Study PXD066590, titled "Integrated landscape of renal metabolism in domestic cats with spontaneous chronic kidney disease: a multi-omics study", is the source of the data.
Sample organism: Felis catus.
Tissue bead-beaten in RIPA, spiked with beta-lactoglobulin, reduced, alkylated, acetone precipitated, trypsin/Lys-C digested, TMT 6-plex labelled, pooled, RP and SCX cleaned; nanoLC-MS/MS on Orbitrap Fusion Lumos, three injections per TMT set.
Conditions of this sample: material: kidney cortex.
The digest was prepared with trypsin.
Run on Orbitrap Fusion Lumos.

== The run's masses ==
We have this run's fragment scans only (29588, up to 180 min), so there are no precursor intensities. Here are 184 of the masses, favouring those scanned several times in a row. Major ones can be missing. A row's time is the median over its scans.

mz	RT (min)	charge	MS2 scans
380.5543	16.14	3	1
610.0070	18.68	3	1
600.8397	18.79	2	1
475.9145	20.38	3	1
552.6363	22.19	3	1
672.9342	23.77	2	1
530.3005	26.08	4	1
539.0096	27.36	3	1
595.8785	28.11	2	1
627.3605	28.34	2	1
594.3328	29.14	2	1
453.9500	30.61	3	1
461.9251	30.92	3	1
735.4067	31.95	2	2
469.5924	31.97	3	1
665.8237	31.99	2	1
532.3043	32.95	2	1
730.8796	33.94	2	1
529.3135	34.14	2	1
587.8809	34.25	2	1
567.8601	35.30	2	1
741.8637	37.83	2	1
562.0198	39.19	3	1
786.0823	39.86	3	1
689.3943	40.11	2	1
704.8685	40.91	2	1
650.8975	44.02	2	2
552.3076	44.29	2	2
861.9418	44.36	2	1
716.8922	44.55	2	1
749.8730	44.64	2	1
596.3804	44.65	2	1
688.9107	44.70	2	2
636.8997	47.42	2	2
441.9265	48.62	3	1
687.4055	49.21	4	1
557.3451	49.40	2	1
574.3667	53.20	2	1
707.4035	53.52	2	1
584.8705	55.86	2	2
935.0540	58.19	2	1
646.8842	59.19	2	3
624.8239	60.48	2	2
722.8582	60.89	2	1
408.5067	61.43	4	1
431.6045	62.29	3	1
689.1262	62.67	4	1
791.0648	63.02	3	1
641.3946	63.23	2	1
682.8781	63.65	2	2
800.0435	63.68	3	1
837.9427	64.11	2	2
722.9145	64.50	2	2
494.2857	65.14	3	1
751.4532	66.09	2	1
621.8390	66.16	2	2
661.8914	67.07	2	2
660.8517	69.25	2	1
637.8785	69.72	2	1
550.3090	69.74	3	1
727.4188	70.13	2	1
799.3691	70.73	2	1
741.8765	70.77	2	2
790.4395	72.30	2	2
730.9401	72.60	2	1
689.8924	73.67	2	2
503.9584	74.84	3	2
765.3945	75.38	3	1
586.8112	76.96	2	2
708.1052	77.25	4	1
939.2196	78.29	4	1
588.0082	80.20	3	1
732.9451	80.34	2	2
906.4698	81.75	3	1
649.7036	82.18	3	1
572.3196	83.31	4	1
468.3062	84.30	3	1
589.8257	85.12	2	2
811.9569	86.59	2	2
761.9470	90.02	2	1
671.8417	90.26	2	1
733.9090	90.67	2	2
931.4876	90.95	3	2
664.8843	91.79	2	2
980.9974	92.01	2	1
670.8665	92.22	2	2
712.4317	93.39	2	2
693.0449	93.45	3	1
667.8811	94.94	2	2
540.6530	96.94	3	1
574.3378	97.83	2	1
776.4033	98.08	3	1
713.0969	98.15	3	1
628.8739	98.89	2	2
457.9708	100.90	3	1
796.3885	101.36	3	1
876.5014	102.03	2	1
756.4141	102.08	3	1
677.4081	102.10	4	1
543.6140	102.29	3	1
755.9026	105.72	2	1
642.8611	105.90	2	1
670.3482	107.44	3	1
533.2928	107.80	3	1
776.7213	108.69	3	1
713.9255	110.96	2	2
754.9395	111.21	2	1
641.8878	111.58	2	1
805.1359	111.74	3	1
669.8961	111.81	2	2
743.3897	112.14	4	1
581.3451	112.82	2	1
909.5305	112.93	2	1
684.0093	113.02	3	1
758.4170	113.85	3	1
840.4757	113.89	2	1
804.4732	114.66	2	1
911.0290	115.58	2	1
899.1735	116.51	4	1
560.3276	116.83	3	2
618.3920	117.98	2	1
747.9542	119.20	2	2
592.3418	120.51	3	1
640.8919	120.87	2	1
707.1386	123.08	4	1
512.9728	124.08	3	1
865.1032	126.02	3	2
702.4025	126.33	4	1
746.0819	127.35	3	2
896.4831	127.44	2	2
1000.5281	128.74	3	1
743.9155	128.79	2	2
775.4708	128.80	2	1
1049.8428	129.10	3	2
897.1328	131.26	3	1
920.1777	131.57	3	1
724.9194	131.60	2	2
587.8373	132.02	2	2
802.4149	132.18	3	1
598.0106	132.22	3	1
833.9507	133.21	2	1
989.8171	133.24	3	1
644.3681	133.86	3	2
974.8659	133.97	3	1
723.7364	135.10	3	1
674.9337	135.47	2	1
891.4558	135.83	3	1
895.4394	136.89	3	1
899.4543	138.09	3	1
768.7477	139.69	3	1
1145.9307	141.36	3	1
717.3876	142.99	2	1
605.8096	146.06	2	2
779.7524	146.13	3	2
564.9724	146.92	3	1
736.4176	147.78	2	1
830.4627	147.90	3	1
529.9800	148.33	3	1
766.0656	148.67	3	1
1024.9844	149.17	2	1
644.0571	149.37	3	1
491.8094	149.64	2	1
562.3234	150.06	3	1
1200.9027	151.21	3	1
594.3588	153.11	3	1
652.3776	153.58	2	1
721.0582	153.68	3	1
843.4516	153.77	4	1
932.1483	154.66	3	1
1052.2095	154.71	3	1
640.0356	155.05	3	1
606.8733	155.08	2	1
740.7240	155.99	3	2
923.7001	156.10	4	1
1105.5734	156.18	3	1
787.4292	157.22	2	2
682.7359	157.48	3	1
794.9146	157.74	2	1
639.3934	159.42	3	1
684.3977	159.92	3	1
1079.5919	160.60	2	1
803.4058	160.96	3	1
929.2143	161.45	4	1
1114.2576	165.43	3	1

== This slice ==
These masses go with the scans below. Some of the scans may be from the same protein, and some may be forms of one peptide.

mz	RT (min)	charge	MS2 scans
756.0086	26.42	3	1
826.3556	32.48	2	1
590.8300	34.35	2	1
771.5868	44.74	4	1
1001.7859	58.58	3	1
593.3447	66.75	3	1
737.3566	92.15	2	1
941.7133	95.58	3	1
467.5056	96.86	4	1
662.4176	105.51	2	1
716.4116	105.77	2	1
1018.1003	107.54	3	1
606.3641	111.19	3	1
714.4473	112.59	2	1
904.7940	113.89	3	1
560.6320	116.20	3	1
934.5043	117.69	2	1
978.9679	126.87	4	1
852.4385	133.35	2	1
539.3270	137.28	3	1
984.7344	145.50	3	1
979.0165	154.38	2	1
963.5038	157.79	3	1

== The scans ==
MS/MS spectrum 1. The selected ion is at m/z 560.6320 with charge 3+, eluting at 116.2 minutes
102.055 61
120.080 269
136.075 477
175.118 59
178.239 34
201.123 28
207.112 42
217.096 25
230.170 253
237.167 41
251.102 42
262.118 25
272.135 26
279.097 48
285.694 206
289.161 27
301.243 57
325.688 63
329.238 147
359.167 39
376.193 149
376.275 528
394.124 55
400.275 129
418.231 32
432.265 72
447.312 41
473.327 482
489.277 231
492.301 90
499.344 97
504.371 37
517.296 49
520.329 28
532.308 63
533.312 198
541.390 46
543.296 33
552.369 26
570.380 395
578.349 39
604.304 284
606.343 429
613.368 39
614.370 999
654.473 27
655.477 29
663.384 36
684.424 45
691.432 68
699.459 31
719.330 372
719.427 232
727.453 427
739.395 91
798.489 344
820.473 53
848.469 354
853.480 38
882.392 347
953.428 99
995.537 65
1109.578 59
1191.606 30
Best match: (tmt)-VAVDLAYDDISNR - high, 99%
Protein: EGF-like domain-containing protein (LRP2, A0ABI8A380)
Fragment annotation: immonium Y = 136.075, y1+ = 175.118, IS internal = 201.123, cleaved tag = 230.170, YD-CO internal = 251.102, y2-NH3+ = 272.135, YD internal = 279.097, y2+ = 289.161, a1+ = 301.243, b1+ = 329.238, y3-NH3+ = 359.167, y3+ = 376.193, YDD internal = 394.124, b2+ = 400.275, y4+ = 489.277, b3+ = 499.344, y5+ = 604.304, b4+ = 614.370, a5+ = 699.459, y6+ = 719.330, b5+ = 727.453, b6+ = 798.489, y7+ = 882.392, y8+ = 953.428, b9+ = 1191.606
Probably mixed in: (tmt)-VYNIEFNPPK(tmt), 3+, precursor 560.32. Ions: y1+ = 376.275, y2+ = 473.327, b2+ = 492.301, y3+ = 570.380, b3+ = 606.343, y4+ = 684.424, b4+ = 719.427, b5+ = 848.469, b6+ = 995.537, b7+ = 1109.578

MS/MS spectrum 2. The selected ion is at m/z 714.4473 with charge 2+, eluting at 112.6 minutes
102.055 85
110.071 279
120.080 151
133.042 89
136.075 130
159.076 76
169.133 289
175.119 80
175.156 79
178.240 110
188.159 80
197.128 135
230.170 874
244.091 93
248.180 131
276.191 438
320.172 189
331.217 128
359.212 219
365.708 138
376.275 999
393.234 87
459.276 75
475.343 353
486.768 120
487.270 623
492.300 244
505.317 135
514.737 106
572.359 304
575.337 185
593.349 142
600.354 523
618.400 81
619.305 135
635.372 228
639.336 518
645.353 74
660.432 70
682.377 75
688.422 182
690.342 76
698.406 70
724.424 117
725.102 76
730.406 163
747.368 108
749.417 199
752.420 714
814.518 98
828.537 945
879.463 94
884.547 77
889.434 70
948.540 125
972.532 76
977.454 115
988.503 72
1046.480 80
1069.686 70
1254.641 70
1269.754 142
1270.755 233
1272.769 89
Best match: (tmt)-EQIPLLEK(tmt) - high, 99%
Protein: Metabolism of cobalamin associated A (MMAA, A0ABI7ZM88)
Fragment annotation: immonium E = 102.055, cleaved tag = 230.170, a1+ = 331.217, b1+ = 359.212, y1+ = 376.275, a2+ = 459.276, b2+ = 487.270, y2+ = 505.317, a3+ = 572.359, b3+ = 600.354, y3+ = 618.400, y5+ = 828.537, y7+ = 1069.686
Probably mixed in: (tmt)-YVM(ox)LPVADQENC(cam)VK(tmt), 3+, precursor 714.04. Ions: y2+ = 475.343, b2+ = 492.300, y3+ = 635.372, b3+ = 639.336, y4+ = 749.417, b4+ = 752.420, b6+ = 948.540

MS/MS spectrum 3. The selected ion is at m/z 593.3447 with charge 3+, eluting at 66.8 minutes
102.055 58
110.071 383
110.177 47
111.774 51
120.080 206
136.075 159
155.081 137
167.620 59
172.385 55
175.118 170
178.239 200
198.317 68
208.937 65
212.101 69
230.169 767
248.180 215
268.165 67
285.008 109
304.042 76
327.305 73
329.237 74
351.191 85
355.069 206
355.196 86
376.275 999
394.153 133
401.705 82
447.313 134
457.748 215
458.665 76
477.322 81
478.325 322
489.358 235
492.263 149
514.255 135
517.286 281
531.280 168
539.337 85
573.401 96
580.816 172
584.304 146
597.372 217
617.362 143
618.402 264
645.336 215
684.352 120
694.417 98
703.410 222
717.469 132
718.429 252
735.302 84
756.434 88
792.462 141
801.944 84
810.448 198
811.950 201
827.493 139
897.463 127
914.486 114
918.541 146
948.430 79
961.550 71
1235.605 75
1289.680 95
Best match: (tmt)-GREEVNFVEIK(tmt) - high, 99%
Protein: Proline rich mitotic checkpoint control factor (PRCC, A0ABI7X3J2)
Fragment annotation: immonium E = 102.055, immonium F = 120.080, cleaved tag = 230.169, b4++ = 351.191, y1+ = 376.275, b6++ = 457.748, y2+ = 489.358, b7++ = 531.280, b8++ = 580.816, y3+ = 618.402, b9++ = 645.336, b4-NH3+ = 684.352, y4+ = 717.469, b6-NH3+ = 897.463, b6+ = 914.486, y6-NH3+ = 961.550

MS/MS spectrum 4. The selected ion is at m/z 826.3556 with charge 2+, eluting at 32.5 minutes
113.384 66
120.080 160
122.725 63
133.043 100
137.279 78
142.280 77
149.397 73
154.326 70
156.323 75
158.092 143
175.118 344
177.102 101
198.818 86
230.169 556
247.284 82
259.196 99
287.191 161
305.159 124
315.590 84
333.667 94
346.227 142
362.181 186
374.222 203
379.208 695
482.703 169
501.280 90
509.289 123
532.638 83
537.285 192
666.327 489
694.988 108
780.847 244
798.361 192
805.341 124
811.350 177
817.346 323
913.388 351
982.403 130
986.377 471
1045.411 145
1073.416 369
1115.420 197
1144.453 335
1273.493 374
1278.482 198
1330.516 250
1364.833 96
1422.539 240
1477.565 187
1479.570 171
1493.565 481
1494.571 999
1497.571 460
Best match: (tmt)-GSYEC(cam)SC(cam)AEGFR - high, 99%
Protein: EGF-like domain-containing protein (LRP2, A0ABI8A380)
Fragment annotation: immonium F = 120.080, immonium C(cam) = 133.043, y1-NH3+ = 158.092, y1+ = 175.118, cleaved tag = 230.169, a1+ = 259.196, b1+ = 287.191, y2-NH3+ = 305.159, a2+ = 346.227, y3-NH3+ = 362.181, b2+ = 374.222, y3+ = 379.208, a3+ = 509.289, b3+ = 537.285, b4+ = 666.327, parent-H2O++ = 817.346, b6+ = 913.388, y8+ = 986.377, b7+ = 1073.416, y9+ = 1115.420, b8+ = 1144.453, b9+ = 1273.493, y10+ = 1278.482, b10+ = 1330.516

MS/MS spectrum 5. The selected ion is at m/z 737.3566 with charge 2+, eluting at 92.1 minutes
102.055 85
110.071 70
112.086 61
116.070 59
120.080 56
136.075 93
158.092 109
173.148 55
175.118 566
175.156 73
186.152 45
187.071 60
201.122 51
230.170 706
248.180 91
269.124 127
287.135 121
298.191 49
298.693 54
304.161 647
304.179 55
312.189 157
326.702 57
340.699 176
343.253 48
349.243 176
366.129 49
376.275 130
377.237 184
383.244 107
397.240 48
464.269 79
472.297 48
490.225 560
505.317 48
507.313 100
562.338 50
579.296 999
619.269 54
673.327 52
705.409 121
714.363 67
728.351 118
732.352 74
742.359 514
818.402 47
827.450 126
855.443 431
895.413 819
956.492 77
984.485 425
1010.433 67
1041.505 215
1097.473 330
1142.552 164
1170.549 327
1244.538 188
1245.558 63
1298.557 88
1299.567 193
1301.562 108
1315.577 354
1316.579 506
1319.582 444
Best match: (tmt)-FSDYLEGEER - high, 99%
Protein: EGF-like domain-containing protein (LRP2, A0ABI8A380)
Fragment annotation: immonium E = 102.055, immonium R-NH3 = 112.086, immonium F = 120.080, immonium Y = 136.075, y1-NH3+ = 158.092, y1+ = 175.118, EG internal = 187.071, cleaved tag = 230.170, y2-NH3+ = 287.135, y2+ = 304.161, a1+ = 349.243, SDY internal = 366.129, b1+ = 377.237, b2+ = 464.269, y4+ = 490.225, b3+ = 579.296, y5+ = 619.269, a4+ = 714.363, parent-H2O++ = 728.351, y6+ = 732.352, b4+ = 742.359, a5+ = 827.450, b5+ = 855.443, y7+ = 895.413, a6+ = 956.492, b6+ = 984.485, y8+ = 1010.433, b7+ = 1041.505, y9+ = 1097.473, a8+ = 1142.552, b8+ = 1170.549

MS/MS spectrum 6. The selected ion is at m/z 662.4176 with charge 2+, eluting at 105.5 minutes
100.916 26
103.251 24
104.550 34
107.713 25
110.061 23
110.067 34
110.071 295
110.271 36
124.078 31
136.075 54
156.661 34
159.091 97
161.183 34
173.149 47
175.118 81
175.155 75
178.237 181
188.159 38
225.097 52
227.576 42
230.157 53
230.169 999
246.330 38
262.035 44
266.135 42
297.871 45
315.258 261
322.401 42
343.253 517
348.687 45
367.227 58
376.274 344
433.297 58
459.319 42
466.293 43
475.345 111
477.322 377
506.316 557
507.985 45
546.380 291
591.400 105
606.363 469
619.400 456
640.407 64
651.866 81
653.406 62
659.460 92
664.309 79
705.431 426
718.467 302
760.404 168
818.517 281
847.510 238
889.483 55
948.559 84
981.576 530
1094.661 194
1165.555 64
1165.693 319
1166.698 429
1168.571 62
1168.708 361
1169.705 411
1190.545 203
Best match: (tmt)-LYLVETK(tmt) - high, 99%
Protein: EGF-like domain-containing protein (LRP2, A0ABI8A380)
Fragment annotation: immonium Y = 136.075, cleaved tag = 230.169, a1+ = 315.258, b1+ = 343.253, y1+ = 376.274, y2+ = 477.322, b2+ = 506.316, a3+ = 591.400, y3+ = 606.363, b3+ = 619.400, parent-H2O++ = 653.406, y4+ = 705.431, b4+ = 718.467, y5+ = 818.517, b5+ = 847.510, b6+ = 948.559, y6+ = 981.576
Probably mixed in: (tmt)-SLTNDWEDHLAVK(tmt), 3+, precursor 662.70. Ions: y2+ = 475.345, y3+ = 546.380, y4+ = 659.460, b5+ = 760.404, b8+ = 1190.545

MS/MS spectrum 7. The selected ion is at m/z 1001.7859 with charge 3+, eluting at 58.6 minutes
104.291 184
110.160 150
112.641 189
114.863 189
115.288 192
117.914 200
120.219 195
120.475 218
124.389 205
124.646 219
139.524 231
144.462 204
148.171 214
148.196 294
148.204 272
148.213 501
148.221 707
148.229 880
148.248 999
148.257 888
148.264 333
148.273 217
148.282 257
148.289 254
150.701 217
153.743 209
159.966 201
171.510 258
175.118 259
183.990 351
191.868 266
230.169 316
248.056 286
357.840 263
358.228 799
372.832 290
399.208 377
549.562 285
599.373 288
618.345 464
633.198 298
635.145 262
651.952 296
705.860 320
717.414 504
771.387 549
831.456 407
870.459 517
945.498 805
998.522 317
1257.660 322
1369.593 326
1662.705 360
Best match: (tmt)-QPYVNNPC(cam)GNNN(deam)GGC(cam)EQVC(cam)VLSHR - low, 55%; (tmt)-QPYVNNPC(cam)GN(deam)NNGGC(cam)EQVC(cam)VLSHR - very low, 20%; (tmt)-QPYVNNPC(cam)GNN(deam)NGGC(cam)EQVC(cam)VLSHR - very low, 15%
Protein: EGF-like domain-containing protein (LRP2, A0ABI8A380)
Fragment annotation (first sequence): y1+ = 175.118, cleaved tag = 230.169, b1+ = 358.228, y3+ = 399.208, b3+ = 618.345, b4+ = 717.414, y6+ = 771.387, b5+ = 831.456, y7+ = 870.459, b6+ = 945.498, y8+ = 998.522

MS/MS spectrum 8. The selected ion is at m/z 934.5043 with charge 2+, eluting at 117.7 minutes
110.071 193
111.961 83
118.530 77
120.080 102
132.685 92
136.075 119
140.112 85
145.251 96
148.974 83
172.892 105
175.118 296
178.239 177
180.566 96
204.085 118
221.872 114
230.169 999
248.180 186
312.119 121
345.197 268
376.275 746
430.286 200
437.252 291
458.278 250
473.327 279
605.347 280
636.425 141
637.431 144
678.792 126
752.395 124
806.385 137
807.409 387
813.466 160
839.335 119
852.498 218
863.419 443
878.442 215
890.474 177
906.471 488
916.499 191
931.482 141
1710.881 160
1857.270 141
Best match: (tmt)-DLFSDAHSEFLK(tmt) via the M+1 peak - high, 99%
Protein: Protein disulfide-isomerase (PDIA3, A0ABI8ACP4)
Fragment annotation: immonium H = 110.071, immonium F = 120.080, cleaved tag = 230.169, b1+ = 345.197, y1+ = 376.275, a2+ = 430.286, b2+ = 458.278, b3+ = 605.347, y3+ = 636.425, y3+ 13C = 637.431, b5+ = 807.409, y5+ = 852.498, b6+ = 878.442

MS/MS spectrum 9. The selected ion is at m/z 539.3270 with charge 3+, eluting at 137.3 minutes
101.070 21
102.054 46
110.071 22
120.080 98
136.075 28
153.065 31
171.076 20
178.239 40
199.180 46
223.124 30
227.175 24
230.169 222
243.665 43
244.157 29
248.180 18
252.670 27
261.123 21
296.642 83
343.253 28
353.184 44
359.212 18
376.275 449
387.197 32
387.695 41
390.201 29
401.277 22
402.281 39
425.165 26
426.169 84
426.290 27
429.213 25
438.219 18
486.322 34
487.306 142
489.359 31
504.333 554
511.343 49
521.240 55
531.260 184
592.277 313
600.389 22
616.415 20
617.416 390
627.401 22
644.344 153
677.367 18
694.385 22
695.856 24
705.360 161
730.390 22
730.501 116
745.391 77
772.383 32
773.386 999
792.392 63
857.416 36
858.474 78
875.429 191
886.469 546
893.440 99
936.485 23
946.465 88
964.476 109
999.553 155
Best match: (tmt)-DVAEELLLQK(tmt) - high, 99%
Protein: RGS domain-containing protein (RGS22, A0ABI7XZQ2)
Fragment annotation: immonium Q = 101.070, immonium E = 102.054, LL-CO internal = 199.180, LL internal = 227.175, cleaved tag = 230.169, y2-NH3++ = 244.157, y2++ = 252.670, y1+ = 376.275, y2-H2O+ = 486.322, a3+ = 487.306, y2+ = 504.333, y3-NH3+ = 600.389, y3+ = 617.416, b4+ = 644.344, y4+ = 730.501, a5+ = 745.391, b5+ = 773.386, a6+ = 858.474, b6+ = 886.469, b7+ = 999.553

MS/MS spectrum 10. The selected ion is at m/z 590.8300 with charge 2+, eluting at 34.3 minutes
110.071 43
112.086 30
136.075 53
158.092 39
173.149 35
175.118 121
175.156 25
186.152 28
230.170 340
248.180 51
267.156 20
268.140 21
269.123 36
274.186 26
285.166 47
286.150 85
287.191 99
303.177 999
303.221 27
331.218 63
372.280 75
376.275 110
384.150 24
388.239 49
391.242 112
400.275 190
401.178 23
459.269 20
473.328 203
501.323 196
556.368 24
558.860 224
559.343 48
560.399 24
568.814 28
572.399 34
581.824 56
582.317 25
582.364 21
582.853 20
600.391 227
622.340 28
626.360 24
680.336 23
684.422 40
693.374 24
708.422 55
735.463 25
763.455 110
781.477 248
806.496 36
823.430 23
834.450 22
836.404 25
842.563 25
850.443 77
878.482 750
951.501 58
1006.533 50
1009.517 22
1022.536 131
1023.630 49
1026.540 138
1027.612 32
Best match: (tmt)-TGLVYDQR - high, 99%
Protein: Histone deacetylase domain-containing protein (HDAC6, A0ABI7WAT4)
Fragment annotation: immonium R-NH3 = 112.086, immonium Y = 136.075, y1-NH3+ = 158.092, y1+ = 175.118, cleaved tag = 230.170, y2-H2O+ = 285.166, y2-NH3+ = 286.150, y2+ = 303.177, a1+ = 303.221, b1+ = 331.218, b2+ = 388.239, y3-NH3+ = 401.178, a3+ = 473.328, b3+ = 501.323, a4+ = 572.399, parent-H2O++ = 581.824, parent-NH3++ = 582.317, b4+ = 600.391, y5+ = 680.336, a5+ = 735.463, b5+ = 763.455, y7+ = 850.443, b6+ = 878.482, b7+ = 1006.533

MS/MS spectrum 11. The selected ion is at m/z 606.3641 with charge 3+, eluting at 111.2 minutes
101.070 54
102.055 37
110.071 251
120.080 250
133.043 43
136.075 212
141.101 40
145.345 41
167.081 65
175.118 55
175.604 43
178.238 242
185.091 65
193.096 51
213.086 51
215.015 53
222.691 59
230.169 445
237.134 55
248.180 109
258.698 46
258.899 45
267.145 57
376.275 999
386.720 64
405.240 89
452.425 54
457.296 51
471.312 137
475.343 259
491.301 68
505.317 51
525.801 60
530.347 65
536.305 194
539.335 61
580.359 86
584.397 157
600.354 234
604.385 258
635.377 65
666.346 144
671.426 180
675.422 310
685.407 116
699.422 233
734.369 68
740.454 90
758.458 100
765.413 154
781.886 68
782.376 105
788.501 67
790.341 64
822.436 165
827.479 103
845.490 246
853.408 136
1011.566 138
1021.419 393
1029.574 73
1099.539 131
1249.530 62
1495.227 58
Best match: (tmt)-GAILSSSPSLAEVK(tmt) - high, 99%
Protein: Histone deacetylase domain-containing protein (HDAC6, A0ABI7WAT4)
Fragment annotation: immonium E = 102.055, cleaved tag = 230.169, y1+ = 376.275, b3+ = 471.312, y2+ = 475.343, b4+ = 584.397, parent-H2O+++ = 600.354, y3+ = 604.385, b5+ = 671.426, y4+ = 675.422, b6-H2O+ = 740.454, b6+ = 758.458, y5+ = 788.501, b7-H2O+ = 827.479, b7+ = 845.490, b9-H2O+ = 1011.566, b9+ = 1029.574

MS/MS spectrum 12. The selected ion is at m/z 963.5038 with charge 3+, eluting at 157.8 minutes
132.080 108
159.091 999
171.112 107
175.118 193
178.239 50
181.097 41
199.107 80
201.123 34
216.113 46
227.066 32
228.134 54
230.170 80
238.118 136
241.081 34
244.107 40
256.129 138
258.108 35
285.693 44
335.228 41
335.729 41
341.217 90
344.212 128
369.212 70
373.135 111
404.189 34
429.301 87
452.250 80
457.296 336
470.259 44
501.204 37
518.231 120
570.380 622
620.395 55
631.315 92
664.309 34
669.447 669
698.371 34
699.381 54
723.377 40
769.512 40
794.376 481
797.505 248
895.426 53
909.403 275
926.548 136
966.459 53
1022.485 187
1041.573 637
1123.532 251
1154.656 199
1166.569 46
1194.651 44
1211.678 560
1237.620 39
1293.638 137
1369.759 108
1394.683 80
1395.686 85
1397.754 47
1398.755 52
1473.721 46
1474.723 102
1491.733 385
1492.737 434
Best match: (tmt)-NILVQEDLGWPTGLTIDYLNNDR - high, 99%
Protein: EGF-like domain-containing protein (LRP2, A0ABI8A380)
Fragment annotation: immonium W = 159.091, LG internal = 171.112, y1+ = 175.118, PT-H2O internal = 181.097, PT internal = 199.107, GW-CO internal = 216.113, VQ internal = 228.134, cleaved tag = 230.170, PTG-H2O internal = 238.118, GW internal = 244.107, PTG internal = 256.129, QE internal = 258.108, LVQ internal = 341.217, b1+ = 344.212, PTGL internal = 369.212, QED internal = 373.135, y3+ = 404.189, a2+ = 429.301, b2+ = 457.296, LVQE internal = 470.259, y4-NH3+ = 501.204, y4+ = 518.231, b3+ = 570.380, y5+ = 631.315, b4+ = 669.447, a5+ = 769.512, y6+ = 794.376, b5+ = 797.505, y7+ = 909.403, b6+ = 926.548, y8+ = 1022.485, b7+ = 1041.573, y9+ = 1123.532, b8+ = 1154.656, b9-NH3+ = 1194.651, b9+ = 1211.678, y11+ = 1293.638, a10+ = 1369.759, y12+ = 1394.683, y12+ 13C = 1395.686, b10+ = 1397.754, b10+ 13C = 1398.755, y13-H2O+ = 1473.721, y13-NH3+ = 1474.723, y13+ = 1491.733, y13+ 13C = 1492.737

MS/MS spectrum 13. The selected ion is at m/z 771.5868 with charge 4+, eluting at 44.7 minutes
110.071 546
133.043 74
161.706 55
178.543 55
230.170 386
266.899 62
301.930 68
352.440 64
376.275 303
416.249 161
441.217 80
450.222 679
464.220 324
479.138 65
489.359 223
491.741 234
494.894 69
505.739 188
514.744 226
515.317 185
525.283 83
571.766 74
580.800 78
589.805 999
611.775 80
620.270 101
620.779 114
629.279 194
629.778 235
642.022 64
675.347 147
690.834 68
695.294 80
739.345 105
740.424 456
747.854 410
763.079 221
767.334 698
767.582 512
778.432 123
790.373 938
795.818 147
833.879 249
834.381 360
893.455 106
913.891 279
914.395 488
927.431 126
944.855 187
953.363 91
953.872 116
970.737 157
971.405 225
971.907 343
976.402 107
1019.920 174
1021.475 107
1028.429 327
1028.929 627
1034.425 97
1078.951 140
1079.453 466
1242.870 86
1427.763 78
Best match: (tmt)-WVC(cam)DHTNDC(cam)GDNSDERDC(cam)ELK(tmt) - high, 99%
Protein: EGF-like domain-containing protein (LRP2, A0ABI8A380)
Fragment annotation: immonium H = 110.071, immonium C(cam) = 133.043, cleaved tag = 230.170, y1+ = 376.275, b1+ = 416.249, b5++ = 464.220, y2+ = 489.359, b6-H2O++ = 505.739, b6++ = 514.744, b2+ = 515.317, y6++ = 525.283, b7++ = 571.766, y7-H2O++ = 580.800, y7++ = 589.805, b8-H2O++ = 620.270, b8++ = 629.279, b8++ 13C = 629.778, b3+ = 675.347, y9++ = 690.834, y10-NH3++ = 739.345, y10++ = 747.854, parent-NH3++++ = 767.334, parent-NH3++++ 13C = 767.582, y4+ = 778.432, b4+ = 790.373, y12++ = 833.879, y12++ 13C = 834.381, y5+ = 893.455, y13++ = 913.891, y13++ 13C = 914.395, b5+ = 927.431, b14-NH3++ = 944.855, b14++ = 953.363, b14++ 13C = 953.872, y14++ = 971.405, y14++ 13C = 971.907, y15-NH3++ = 1019.920, y15++ = 1028.429, y15++ 13C = 1028.929, y16++ = 1078.951

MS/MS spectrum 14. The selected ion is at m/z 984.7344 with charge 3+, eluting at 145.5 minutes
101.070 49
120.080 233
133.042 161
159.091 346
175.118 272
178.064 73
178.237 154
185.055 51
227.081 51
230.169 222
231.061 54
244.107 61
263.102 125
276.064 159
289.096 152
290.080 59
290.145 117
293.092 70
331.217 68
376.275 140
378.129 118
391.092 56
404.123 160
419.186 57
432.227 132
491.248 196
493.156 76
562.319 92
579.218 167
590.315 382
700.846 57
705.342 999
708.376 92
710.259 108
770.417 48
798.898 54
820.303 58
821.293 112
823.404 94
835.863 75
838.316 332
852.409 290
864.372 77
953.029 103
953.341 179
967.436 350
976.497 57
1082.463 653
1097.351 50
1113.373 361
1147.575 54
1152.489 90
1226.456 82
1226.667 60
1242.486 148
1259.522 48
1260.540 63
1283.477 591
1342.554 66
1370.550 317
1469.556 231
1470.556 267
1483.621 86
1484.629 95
Best match: (tmt)-TC(cam)VDFDDC(cam)QIWGIC(cam)DQMC(cam)EDR - high, 99%
Protein: EGF-like domain-containing protein (LRP2, A0ABI8A380)
Fragment annotation: immonium Q = 101.070, immonium F = 120.080, immonium C(cam) = 133.042, immonium W = 159.091, y1+ = 175.118, cleaved tag = 230.169, DD internal = 231.061, WG internal = 244.107, DF internal = 263.102, DC(cam) internal = 276.064, C(cam)Q internal = 289.096, C(cam)E internal = 290.080, y2+ = 290.145, b1+ = 331.217, DFD internal = 378.129, DDC(cam) internal = 391.092, DC(cam)Q internal = 404.123, y3+ = 419.186, b2+ = 491.248, DFDD internal = 493.156, a3+ = 562.319, y4+ = 579.218, b3+ = 590.315, b4+ = 705.342, y5+ = 710.259, y6-H2O+ = 820.303, y6-NH3+ = 821.293, y6+ = 838.316, b5+ = 852.409, y7+ = 953.341, b6+ = 967.436, b7+ = 1082.463, y8+ = 1113.373, y9+ = 1226.456, b8+ = 1242.486, y10+ = 1283.477, a9+ = 1342.554, b9+ = 1370.550, y11+ = 1469.556, y11+ 13C = 1470.556

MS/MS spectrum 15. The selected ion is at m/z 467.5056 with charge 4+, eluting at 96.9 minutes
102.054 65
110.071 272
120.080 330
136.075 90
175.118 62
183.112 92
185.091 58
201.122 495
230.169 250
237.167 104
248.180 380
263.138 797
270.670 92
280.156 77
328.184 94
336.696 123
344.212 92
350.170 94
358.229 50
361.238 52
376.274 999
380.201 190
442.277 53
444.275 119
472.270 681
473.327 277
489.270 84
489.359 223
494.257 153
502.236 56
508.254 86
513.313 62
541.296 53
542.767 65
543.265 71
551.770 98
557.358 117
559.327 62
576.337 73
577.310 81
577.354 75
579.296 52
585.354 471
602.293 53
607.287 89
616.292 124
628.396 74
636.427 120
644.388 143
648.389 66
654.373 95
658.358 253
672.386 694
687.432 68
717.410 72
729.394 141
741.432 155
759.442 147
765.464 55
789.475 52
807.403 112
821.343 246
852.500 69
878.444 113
Best match: (tmt)-DLFSDAHSEFLK(tmt) - high, 99%
Protein: Protein disulfide-isomerase (PDIA3, A0ABI8ACP4)
Fragment annotation: immonium E = 102.054, immonium H = 110.071, immonium F = 120.080, cleaved tag = 230.169, y1+ = 376.274, y2+ = 489.359, b7++ = 508.254, b8-H2O++ = 542.767, b8-H2O++ 13C = 543.265, b8++ = 551.770, a3+ = 577.354, b9-H2O++ = 607.287, b9++ = 616.292, y3+ = 636.427, y4+ = 765.464, b5+ = 807.403, y5+ = 852.500, b6+ = 878.444

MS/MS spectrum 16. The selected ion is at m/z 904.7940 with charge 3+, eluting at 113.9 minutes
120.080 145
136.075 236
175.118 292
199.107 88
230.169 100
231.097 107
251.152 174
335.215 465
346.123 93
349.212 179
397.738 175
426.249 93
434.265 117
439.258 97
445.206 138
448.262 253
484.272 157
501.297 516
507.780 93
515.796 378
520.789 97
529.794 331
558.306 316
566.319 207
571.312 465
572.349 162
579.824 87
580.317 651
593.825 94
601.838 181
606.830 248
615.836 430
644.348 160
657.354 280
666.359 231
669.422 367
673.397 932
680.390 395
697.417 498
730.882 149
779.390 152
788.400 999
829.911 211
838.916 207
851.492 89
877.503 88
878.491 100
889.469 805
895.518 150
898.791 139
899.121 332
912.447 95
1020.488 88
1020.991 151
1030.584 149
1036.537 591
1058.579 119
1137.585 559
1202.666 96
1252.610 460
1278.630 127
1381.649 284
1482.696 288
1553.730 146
Best match: (tmt)-RDPVPTYTATEDTFTDTANLVR - high, 99%
Protein: EGF-like domain-containing protein (LRP2, A0ABI8A380)
Fragment annotation: immonium F = 120.080, immonium Y = 136.075, y1+ = 175.118, PT internal = 199.107, cleaved tag = 230.169, TE internal = 231.097, b2++ = 251.152, TED internal = 346.123, b4++ = 349.212, b5++ = 397.738, b6-H2O++ = 439.258, b6++ = 448.262, b2-NH3+ = 484.272, b2+ = 501.297, b7-H2O++ = 520.789, b7++ = 529.794, b8-H2O++ = 571.312, y5+ = 572.349, b8++ = 580.317, b9-H2O++ = 606.830, b9++ = 615.836, b10-H2O++ = 657.354, b10++ = 666.359, a4+ = 669.422, y6+ = 673.397, b4-NH3+ = 680.390, b4+ = 697.417, b11++ = 730.882, b12-H2O++ = 779.390, b12++ = 788.400, b13-H2O++ = 829.911, b13++ = 838.916, b6-H2O+ = 877.503, b6-NH3+ = 878.491, y8+ = 889.469, b6+ = 895.518, parent-H2O+++ = 898.791, parent-NH3+++ = 899.121, b14++ = 912.447, b16++ = 1020.488, b16++ 13C = 1020.991, a7+ = 1030.584, y9+ = 1036.537, b7+ = 1058.579, y10+ = 1137.585, y11+ = 1252.610, y12+ = 1381.649, y13+ = 1482.696, y14+ = 1553.730

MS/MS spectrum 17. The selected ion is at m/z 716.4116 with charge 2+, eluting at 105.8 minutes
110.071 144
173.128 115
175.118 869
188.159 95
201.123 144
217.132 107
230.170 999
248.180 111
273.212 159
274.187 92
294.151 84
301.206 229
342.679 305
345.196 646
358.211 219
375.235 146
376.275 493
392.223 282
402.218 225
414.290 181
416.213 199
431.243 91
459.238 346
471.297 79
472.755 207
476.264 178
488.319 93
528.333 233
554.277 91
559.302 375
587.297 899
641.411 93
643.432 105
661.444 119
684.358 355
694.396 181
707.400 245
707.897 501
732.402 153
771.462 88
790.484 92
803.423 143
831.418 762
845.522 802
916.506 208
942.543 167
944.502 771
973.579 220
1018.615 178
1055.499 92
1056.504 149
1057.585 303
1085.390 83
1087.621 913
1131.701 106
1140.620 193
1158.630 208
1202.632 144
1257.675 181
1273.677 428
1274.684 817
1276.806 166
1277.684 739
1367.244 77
Best match: (tmt)-DNQPFLITVR - high, 99%
Protein: EGF-like domain-containing protein (LRP2, A0ABI8A380)
Fragment annotation: TV-CO internal = 173.128, y1+ = 175.118, TV internal = 201.123, cleaved tag = 230.170, y2+ = 274.187, y5++ = 301.206, b1+ = 345.196, y3-NH3+ = 358.211, y3+ = 375.235, a2+ = 431.243, b2+ = 459.238, PFLI internal = 471.297, y4+ = 488.319, a3+ = 559.302, b3+ = 587.297, parent-H2O++ = 707.400, parent-NH3++ = 707.897, a5+ = 803.423, b5+ = 831.418, y7+ = 845.522, a6+ = 916.506, b6+ = 944.502, y8+ = 973.579, b7+ = 1057.585, y9+ = 1087.621, b8-H2O+ = 1140.620, b8+ = 1158.630

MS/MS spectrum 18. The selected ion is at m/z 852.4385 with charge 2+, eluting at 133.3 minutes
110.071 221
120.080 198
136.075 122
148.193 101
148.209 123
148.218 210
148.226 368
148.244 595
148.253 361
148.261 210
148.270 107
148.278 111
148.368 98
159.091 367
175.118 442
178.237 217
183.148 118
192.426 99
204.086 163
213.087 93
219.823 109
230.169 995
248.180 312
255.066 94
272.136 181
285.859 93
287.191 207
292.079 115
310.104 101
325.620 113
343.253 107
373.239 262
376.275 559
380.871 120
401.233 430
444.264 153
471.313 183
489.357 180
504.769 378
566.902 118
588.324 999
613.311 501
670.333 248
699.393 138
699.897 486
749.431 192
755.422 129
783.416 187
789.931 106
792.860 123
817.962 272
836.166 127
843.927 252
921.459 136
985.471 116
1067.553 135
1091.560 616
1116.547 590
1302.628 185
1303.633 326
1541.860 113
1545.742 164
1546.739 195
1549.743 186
Best match: (tmt)-GNPDGIAFDWINR - high, 99%
Protein: EGF-like domain-containing protein (LRP2, A0ABI8A380)
Fragment annotation: immonium F = 120.080, immonium W = 159.091, y1+ = 175.118, cleaved tag = 230.169, y2-NH3+ = 272.136, b1+ = 287.191, a2+ = 373.239, b2+ = 401.233, y4+ = 588.324, b4+ = 613.311, b5+ = 670.333, a6+ = 755.422, b6+ = 783.416, parent-NH3++ = 843.927, y7+ = 921.459, y9+ = 1091.560, b9+ = 1116.547, b10+ = 1302.628, y11+ = 1303.633

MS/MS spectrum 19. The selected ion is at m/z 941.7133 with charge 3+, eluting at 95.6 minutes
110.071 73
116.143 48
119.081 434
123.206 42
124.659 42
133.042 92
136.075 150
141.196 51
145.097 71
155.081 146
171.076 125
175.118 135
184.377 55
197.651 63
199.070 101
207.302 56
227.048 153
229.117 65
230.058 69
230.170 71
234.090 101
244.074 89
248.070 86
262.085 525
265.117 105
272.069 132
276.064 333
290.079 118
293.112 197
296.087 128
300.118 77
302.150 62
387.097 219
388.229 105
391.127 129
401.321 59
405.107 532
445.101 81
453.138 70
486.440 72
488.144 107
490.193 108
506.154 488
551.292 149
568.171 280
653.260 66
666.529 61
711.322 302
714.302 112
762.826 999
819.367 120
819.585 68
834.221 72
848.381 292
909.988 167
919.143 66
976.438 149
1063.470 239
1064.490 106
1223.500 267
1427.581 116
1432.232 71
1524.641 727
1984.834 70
Best match: TC(cam)EDIYEC(cam)DIPGFC(cam)SQHC(cam)YNVR - high, 99%
Protein: EGF-like domain-containing protein (LRP2, A0ABI8A380)
Fragment annotation: immonium H = 110.071, immonium C(cam) = 133.042, immonium Y = 136.075, PG internal = 155.081, y1+ = 175.118, DI internal = 229.117, C(cam)S-H2O internal = 230.058, a2+ = 234.090, b2-H2O+ = 244.074, C(cam)S internal = 248.070, b2+ = 262.085, YE-CO internal = 265.117, C(cam)E-H2O internal = 272.069, C(cam)D internal = 276.064, C(cam)E internal = 290.079, YE internal = 293.112, PGF internal = 302.150, C(cam)ED-H2O internal = 387.097, y3+ = 388.229, b3+ = 391.127, C(cam)ED internal = 405.107, b4-H2O+ = 488.144, b4+ = 506.154, y4+ = 551.292, YEC(cam)D internal = 568.171, y5+ = 711.322, y11++ = 714.302, y12++ = 762.826, y13++ = 819.367, y6+ = 848.381, y7+ = 976.438, y8+ = 1063.470, y9+ = 1223.500, y11+ = 1427.581, y12+ = 1524.641

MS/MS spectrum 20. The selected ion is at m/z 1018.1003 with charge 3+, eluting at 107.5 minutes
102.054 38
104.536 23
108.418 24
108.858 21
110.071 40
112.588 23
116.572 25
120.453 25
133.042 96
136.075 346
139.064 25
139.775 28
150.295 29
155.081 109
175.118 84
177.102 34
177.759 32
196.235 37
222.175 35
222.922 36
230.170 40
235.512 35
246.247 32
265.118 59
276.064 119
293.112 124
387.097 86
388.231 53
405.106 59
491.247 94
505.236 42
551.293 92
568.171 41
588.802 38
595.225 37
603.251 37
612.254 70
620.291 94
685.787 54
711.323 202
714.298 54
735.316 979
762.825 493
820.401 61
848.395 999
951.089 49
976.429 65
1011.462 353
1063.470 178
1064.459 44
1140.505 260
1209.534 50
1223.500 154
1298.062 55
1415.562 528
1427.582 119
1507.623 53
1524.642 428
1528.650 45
Compared with scan 19, this peptide measures about 229.16 Da heavier. Recurring here: that scan's y4+, y5+, y8+, y9+, y11+, y11++, y12+ and y12++. Moved by the same mass: scan 19's b2+ to 491.247, b3+ to 620.291, b4+ to 735.316.
Best match: (tmt)-TC(cam)EDIYEC(cam)DIPGFC(cam)SQHC(cam)YNVR - high, 98%
Protein: EGF-like domain-containing protein (LRP2, A0ABI8A380)
Fragment annotation: immonium E = 102.054, immonium H = 110.071, immonium C(cam) = 133.042, immonium Y = 136.075, PG internal = 155.081, y1+ = 175.118, cleaved tag = 230.170, YE-CO internal = 265.118, C(cam)D internal = 276.064, YE internal = 293.112, C(cam)ED-H2O internal = 387.097, y3+ = 388.231, C(cam)ED internal = 405.106, b2+ = 491.247, y4+ = 551.293, YEC(cam)D internal = 568.171, y9-H2O++ = 603.251, y9++ = 612.254, b3+ = 620.291, y10++ = 685.787, y5+ = 711.323, y11++ = 714.298, b4+ = 735.316, y12++ = 762.825, a5+ = 820.401, b5+ = 848.395, b6+ = 1011.462, y8+ = 1063.470, b7+ = 1140.505, y9+ = 1223.500, b9+ = 1415.562, y11+ = 1427.582, y12-NH3+ = 1507.623, y12+ = 1524.642, b10+ = 1528.650

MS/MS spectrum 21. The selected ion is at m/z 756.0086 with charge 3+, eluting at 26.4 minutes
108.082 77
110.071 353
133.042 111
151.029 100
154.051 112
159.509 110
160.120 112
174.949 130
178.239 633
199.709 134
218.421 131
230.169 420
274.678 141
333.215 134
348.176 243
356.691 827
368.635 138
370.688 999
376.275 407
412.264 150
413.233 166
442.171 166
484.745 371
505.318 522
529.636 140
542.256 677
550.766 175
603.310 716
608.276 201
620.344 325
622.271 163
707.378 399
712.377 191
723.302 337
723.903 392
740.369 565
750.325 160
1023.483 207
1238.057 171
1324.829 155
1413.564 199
Best match: (tmt)-VC(cam)NHLDDC(cam)SDNSDEK(tmt) - high, 99%
Protein: EGF-like domain-containing protein (LRP2, A0ABI8A380)
Fragment annotation: immonium H = 110.071, immonium C(cam) = 133.042, cleaved tag = 230.169, b4++ = 370.688, y1+ = 376.275, b6++ = 484.745, y2+ = 505.318, b7++ = 542.256, b3+ = 603.310, y3+ = 620.344, b8++ = 622.271, y4+ = 707.378, a4+ = 712.377, b10++ = 723.302, b4+ = 740.369, parent-NH3+++ = 750.325, y7+ = 1023.483, y10+ = 1413.564

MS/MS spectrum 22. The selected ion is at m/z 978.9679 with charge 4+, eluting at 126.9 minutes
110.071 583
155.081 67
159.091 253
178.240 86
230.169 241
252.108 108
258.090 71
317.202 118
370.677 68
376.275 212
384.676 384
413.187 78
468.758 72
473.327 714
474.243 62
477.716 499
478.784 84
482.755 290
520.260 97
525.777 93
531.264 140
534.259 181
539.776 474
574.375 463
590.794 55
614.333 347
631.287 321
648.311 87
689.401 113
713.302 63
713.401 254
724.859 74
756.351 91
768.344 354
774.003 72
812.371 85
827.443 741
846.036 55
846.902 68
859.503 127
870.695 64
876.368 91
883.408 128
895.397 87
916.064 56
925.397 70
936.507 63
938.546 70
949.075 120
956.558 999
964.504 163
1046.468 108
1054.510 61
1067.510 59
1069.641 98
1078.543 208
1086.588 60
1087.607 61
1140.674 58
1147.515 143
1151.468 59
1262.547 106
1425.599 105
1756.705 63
Best match: (tmt)-SPAEVNHNPC(cam)LENN(deam)GGC(cam)THFC(cam)FALPGLDTPK(tmt) - low, 55%; (tmt)-SPAEVNHNPC(cam)LEN(deam)NGGC(cam)THFC(cam)FALPGLDTPK(tmt) - very low, 35%
Same sequence; the site is what is uncertain.
Protein: EGF-like domain-containing protein (LRP2, A0ABI8A380)
Fragment annotation (first sequence): immonium H = 110.071, PG internal = 155.081, cleaved tag = 230.169, NH internal = 252.108, PC(cam) internal = 258.090, b1+ = 317.202, y1+ = 376.275, y2+ = 473.327, b7-NH3++ = 474.243, y7++ = 478.784, b7++ = 482.755, b8-NH3++ = 531.264, b8++ = 539.776, y3+ = 574.375, b4+ = 614.333, PAEVNH internal = 648.311, y4+ = 689.401, b5+ = 713.401, b11++ = 724.859, b6+ = 827.443, y6+ = 859.503, b14-NH3++ = 895.397, a7+ = 936.507, y7-H2O+ = 938.546, y7+ = 956.558, b7+ = 964.504, y8+ = 1069.641, b8+ = 1078.543, y9+ = 1140.674, b29+++ = 1147.515

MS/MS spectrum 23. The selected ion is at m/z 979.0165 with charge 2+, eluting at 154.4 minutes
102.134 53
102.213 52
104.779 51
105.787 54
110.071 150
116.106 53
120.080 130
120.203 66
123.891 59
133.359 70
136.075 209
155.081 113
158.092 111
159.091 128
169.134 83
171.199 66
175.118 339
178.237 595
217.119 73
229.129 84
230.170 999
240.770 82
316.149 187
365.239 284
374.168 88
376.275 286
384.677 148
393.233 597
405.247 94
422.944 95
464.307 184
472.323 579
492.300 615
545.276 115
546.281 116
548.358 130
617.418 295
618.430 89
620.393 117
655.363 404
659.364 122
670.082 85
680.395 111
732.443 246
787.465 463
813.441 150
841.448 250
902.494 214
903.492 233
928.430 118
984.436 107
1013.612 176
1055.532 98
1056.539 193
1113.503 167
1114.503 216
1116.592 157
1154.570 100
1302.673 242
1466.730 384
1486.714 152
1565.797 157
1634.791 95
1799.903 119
Best match: (tmt)-YVYWVDDSLDIIAR - high, 99%
Protein: EGF-like domain-containing protein (LRP2, A0ABI8A380)
Fragment annotation: immonium Y = 136.075, y1-NH3+ = 158.092, immonium W = 159.091, y1+ = 175.118, y2-NH3+ = 229.129, cleaved tag = 230.170, DSL internal = 316.149, a1+ = 365.239, b1+ = 393.233, a2+ = 464.307, y4+ = 472.323, b2+ = 492.300, b3+ = 655.363, y7+ = 787.465, b4+ = 841.448, y8+ = 902.494, y8+ 13C = 903.492, b6+ = 1055.532, y10+ = 1116.592, y11+ = 1302.673

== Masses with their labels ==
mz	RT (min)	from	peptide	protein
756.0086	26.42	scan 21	(tmt)-VC(cam)NHLDDC(cam)SDNSDEK(tmt)	LRP2
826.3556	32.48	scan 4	(tmt)-GSYEC(cam)SC(cam)AEGFR	LRP2
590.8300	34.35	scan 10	(tmt)-TGLVYDQR	HDAC6
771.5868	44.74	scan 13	(tmt)-WVC(cam)DHTNDC(cam)GDNSDERDC(cam)ELK(tmt)	LRP2
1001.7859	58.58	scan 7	(tmt)-QPYVNNPC(cam)GNNN(deam)GGC(cam)EQVC(cam)VLSHR (uncertain)	LRP2
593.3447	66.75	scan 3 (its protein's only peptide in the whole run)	(tmt)-GREEVNFVEIK(tmt)	PRCC (rests on one peptide)
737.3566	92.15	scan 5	(tmt)-FSDYLEGEER	LRP2
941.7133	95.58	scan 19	TC(cam)EDIYEC(cam)DIPGFC(cam)SQHC(cam)YNVR	LRP2
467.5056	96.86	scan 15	(tmt)-DLFSDAHSEFLK(tmt)	PDIA3
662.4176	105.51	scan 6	(tmt)-LYLVETK(tmt)	LRP2
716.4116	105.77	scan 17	(tmt)-DNQPFLITVR	LRP2
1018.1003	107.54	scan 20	(tmt)-TC(cam)EDIYEC(cam)DIPGFC(cam)SQHC(cam)YNVR	LRP2
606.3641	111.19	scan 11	(tmt)-GAILSSSPSLAEVK(tmt)	HDAC6
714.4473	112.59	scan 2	(tmt)-EQIPLLEK(tmt)	MMAA
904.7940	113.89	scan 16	(tmt)-RDPVPTYTATEDTFTDTANLVR	LRP2
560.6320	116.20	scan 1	(tmt)-VAVDLAYDDISNR	LRP2
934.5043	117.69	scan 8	(tmt)-DLFSDAHSEFLK(tmt) via the M+1 peak	PDIA3
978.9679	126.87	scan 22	(tmt)-SPAEVNHNPC(cam)LENN(deam)GGC(cam)THFC(cam)FALPGLDTPK(tmt) (site uncertain)	LRP2
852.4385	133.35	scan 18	(tmt)-GNPDGIAFDWINR	LRP2
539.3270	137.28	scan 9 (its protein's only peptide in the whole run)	(tmt)-DVAEELLLQK(tmt)	RGS22 (rests on one peptide)
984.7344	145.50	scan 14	(tmt)-TC(cam)VDFDDC(cam)QIWGIC(cam)DQMC(cam)EDR	LRP2
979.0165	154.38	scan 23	(tmt)-YVYWVDDSLDIIAR	LRP2
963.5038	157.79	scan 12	(tmt)-NILVQEDLGWPTGLTIDYLNNDR	LRP2

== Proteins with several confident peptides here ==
- Scans 1, 4, 5, 6, 7, 12, 13, 14, 16, 17, 18, 19, 20, 21, 22 and 23: 15 peptides of EGF-like domain-containing protein (LRP2, A0ABI8A380). These scans cover residues 345-365, 479-485, 654-677, 1390-1411, 1746-1755, 2248-2261, 2338-2368, 2421-2433, 2467-2479, 3093-3107, 3774-3794, 4024-4035, 4072-4081, 4219-4241 and 4625-4646 of its 4651 residues.
- Scans 10 and 11: 2 peptides of Histone deacetylase domain-containing protein (HDAC6, A0ABI7WAT4). These scans cover residues 39-52 and 523-530 of its 1181 residues.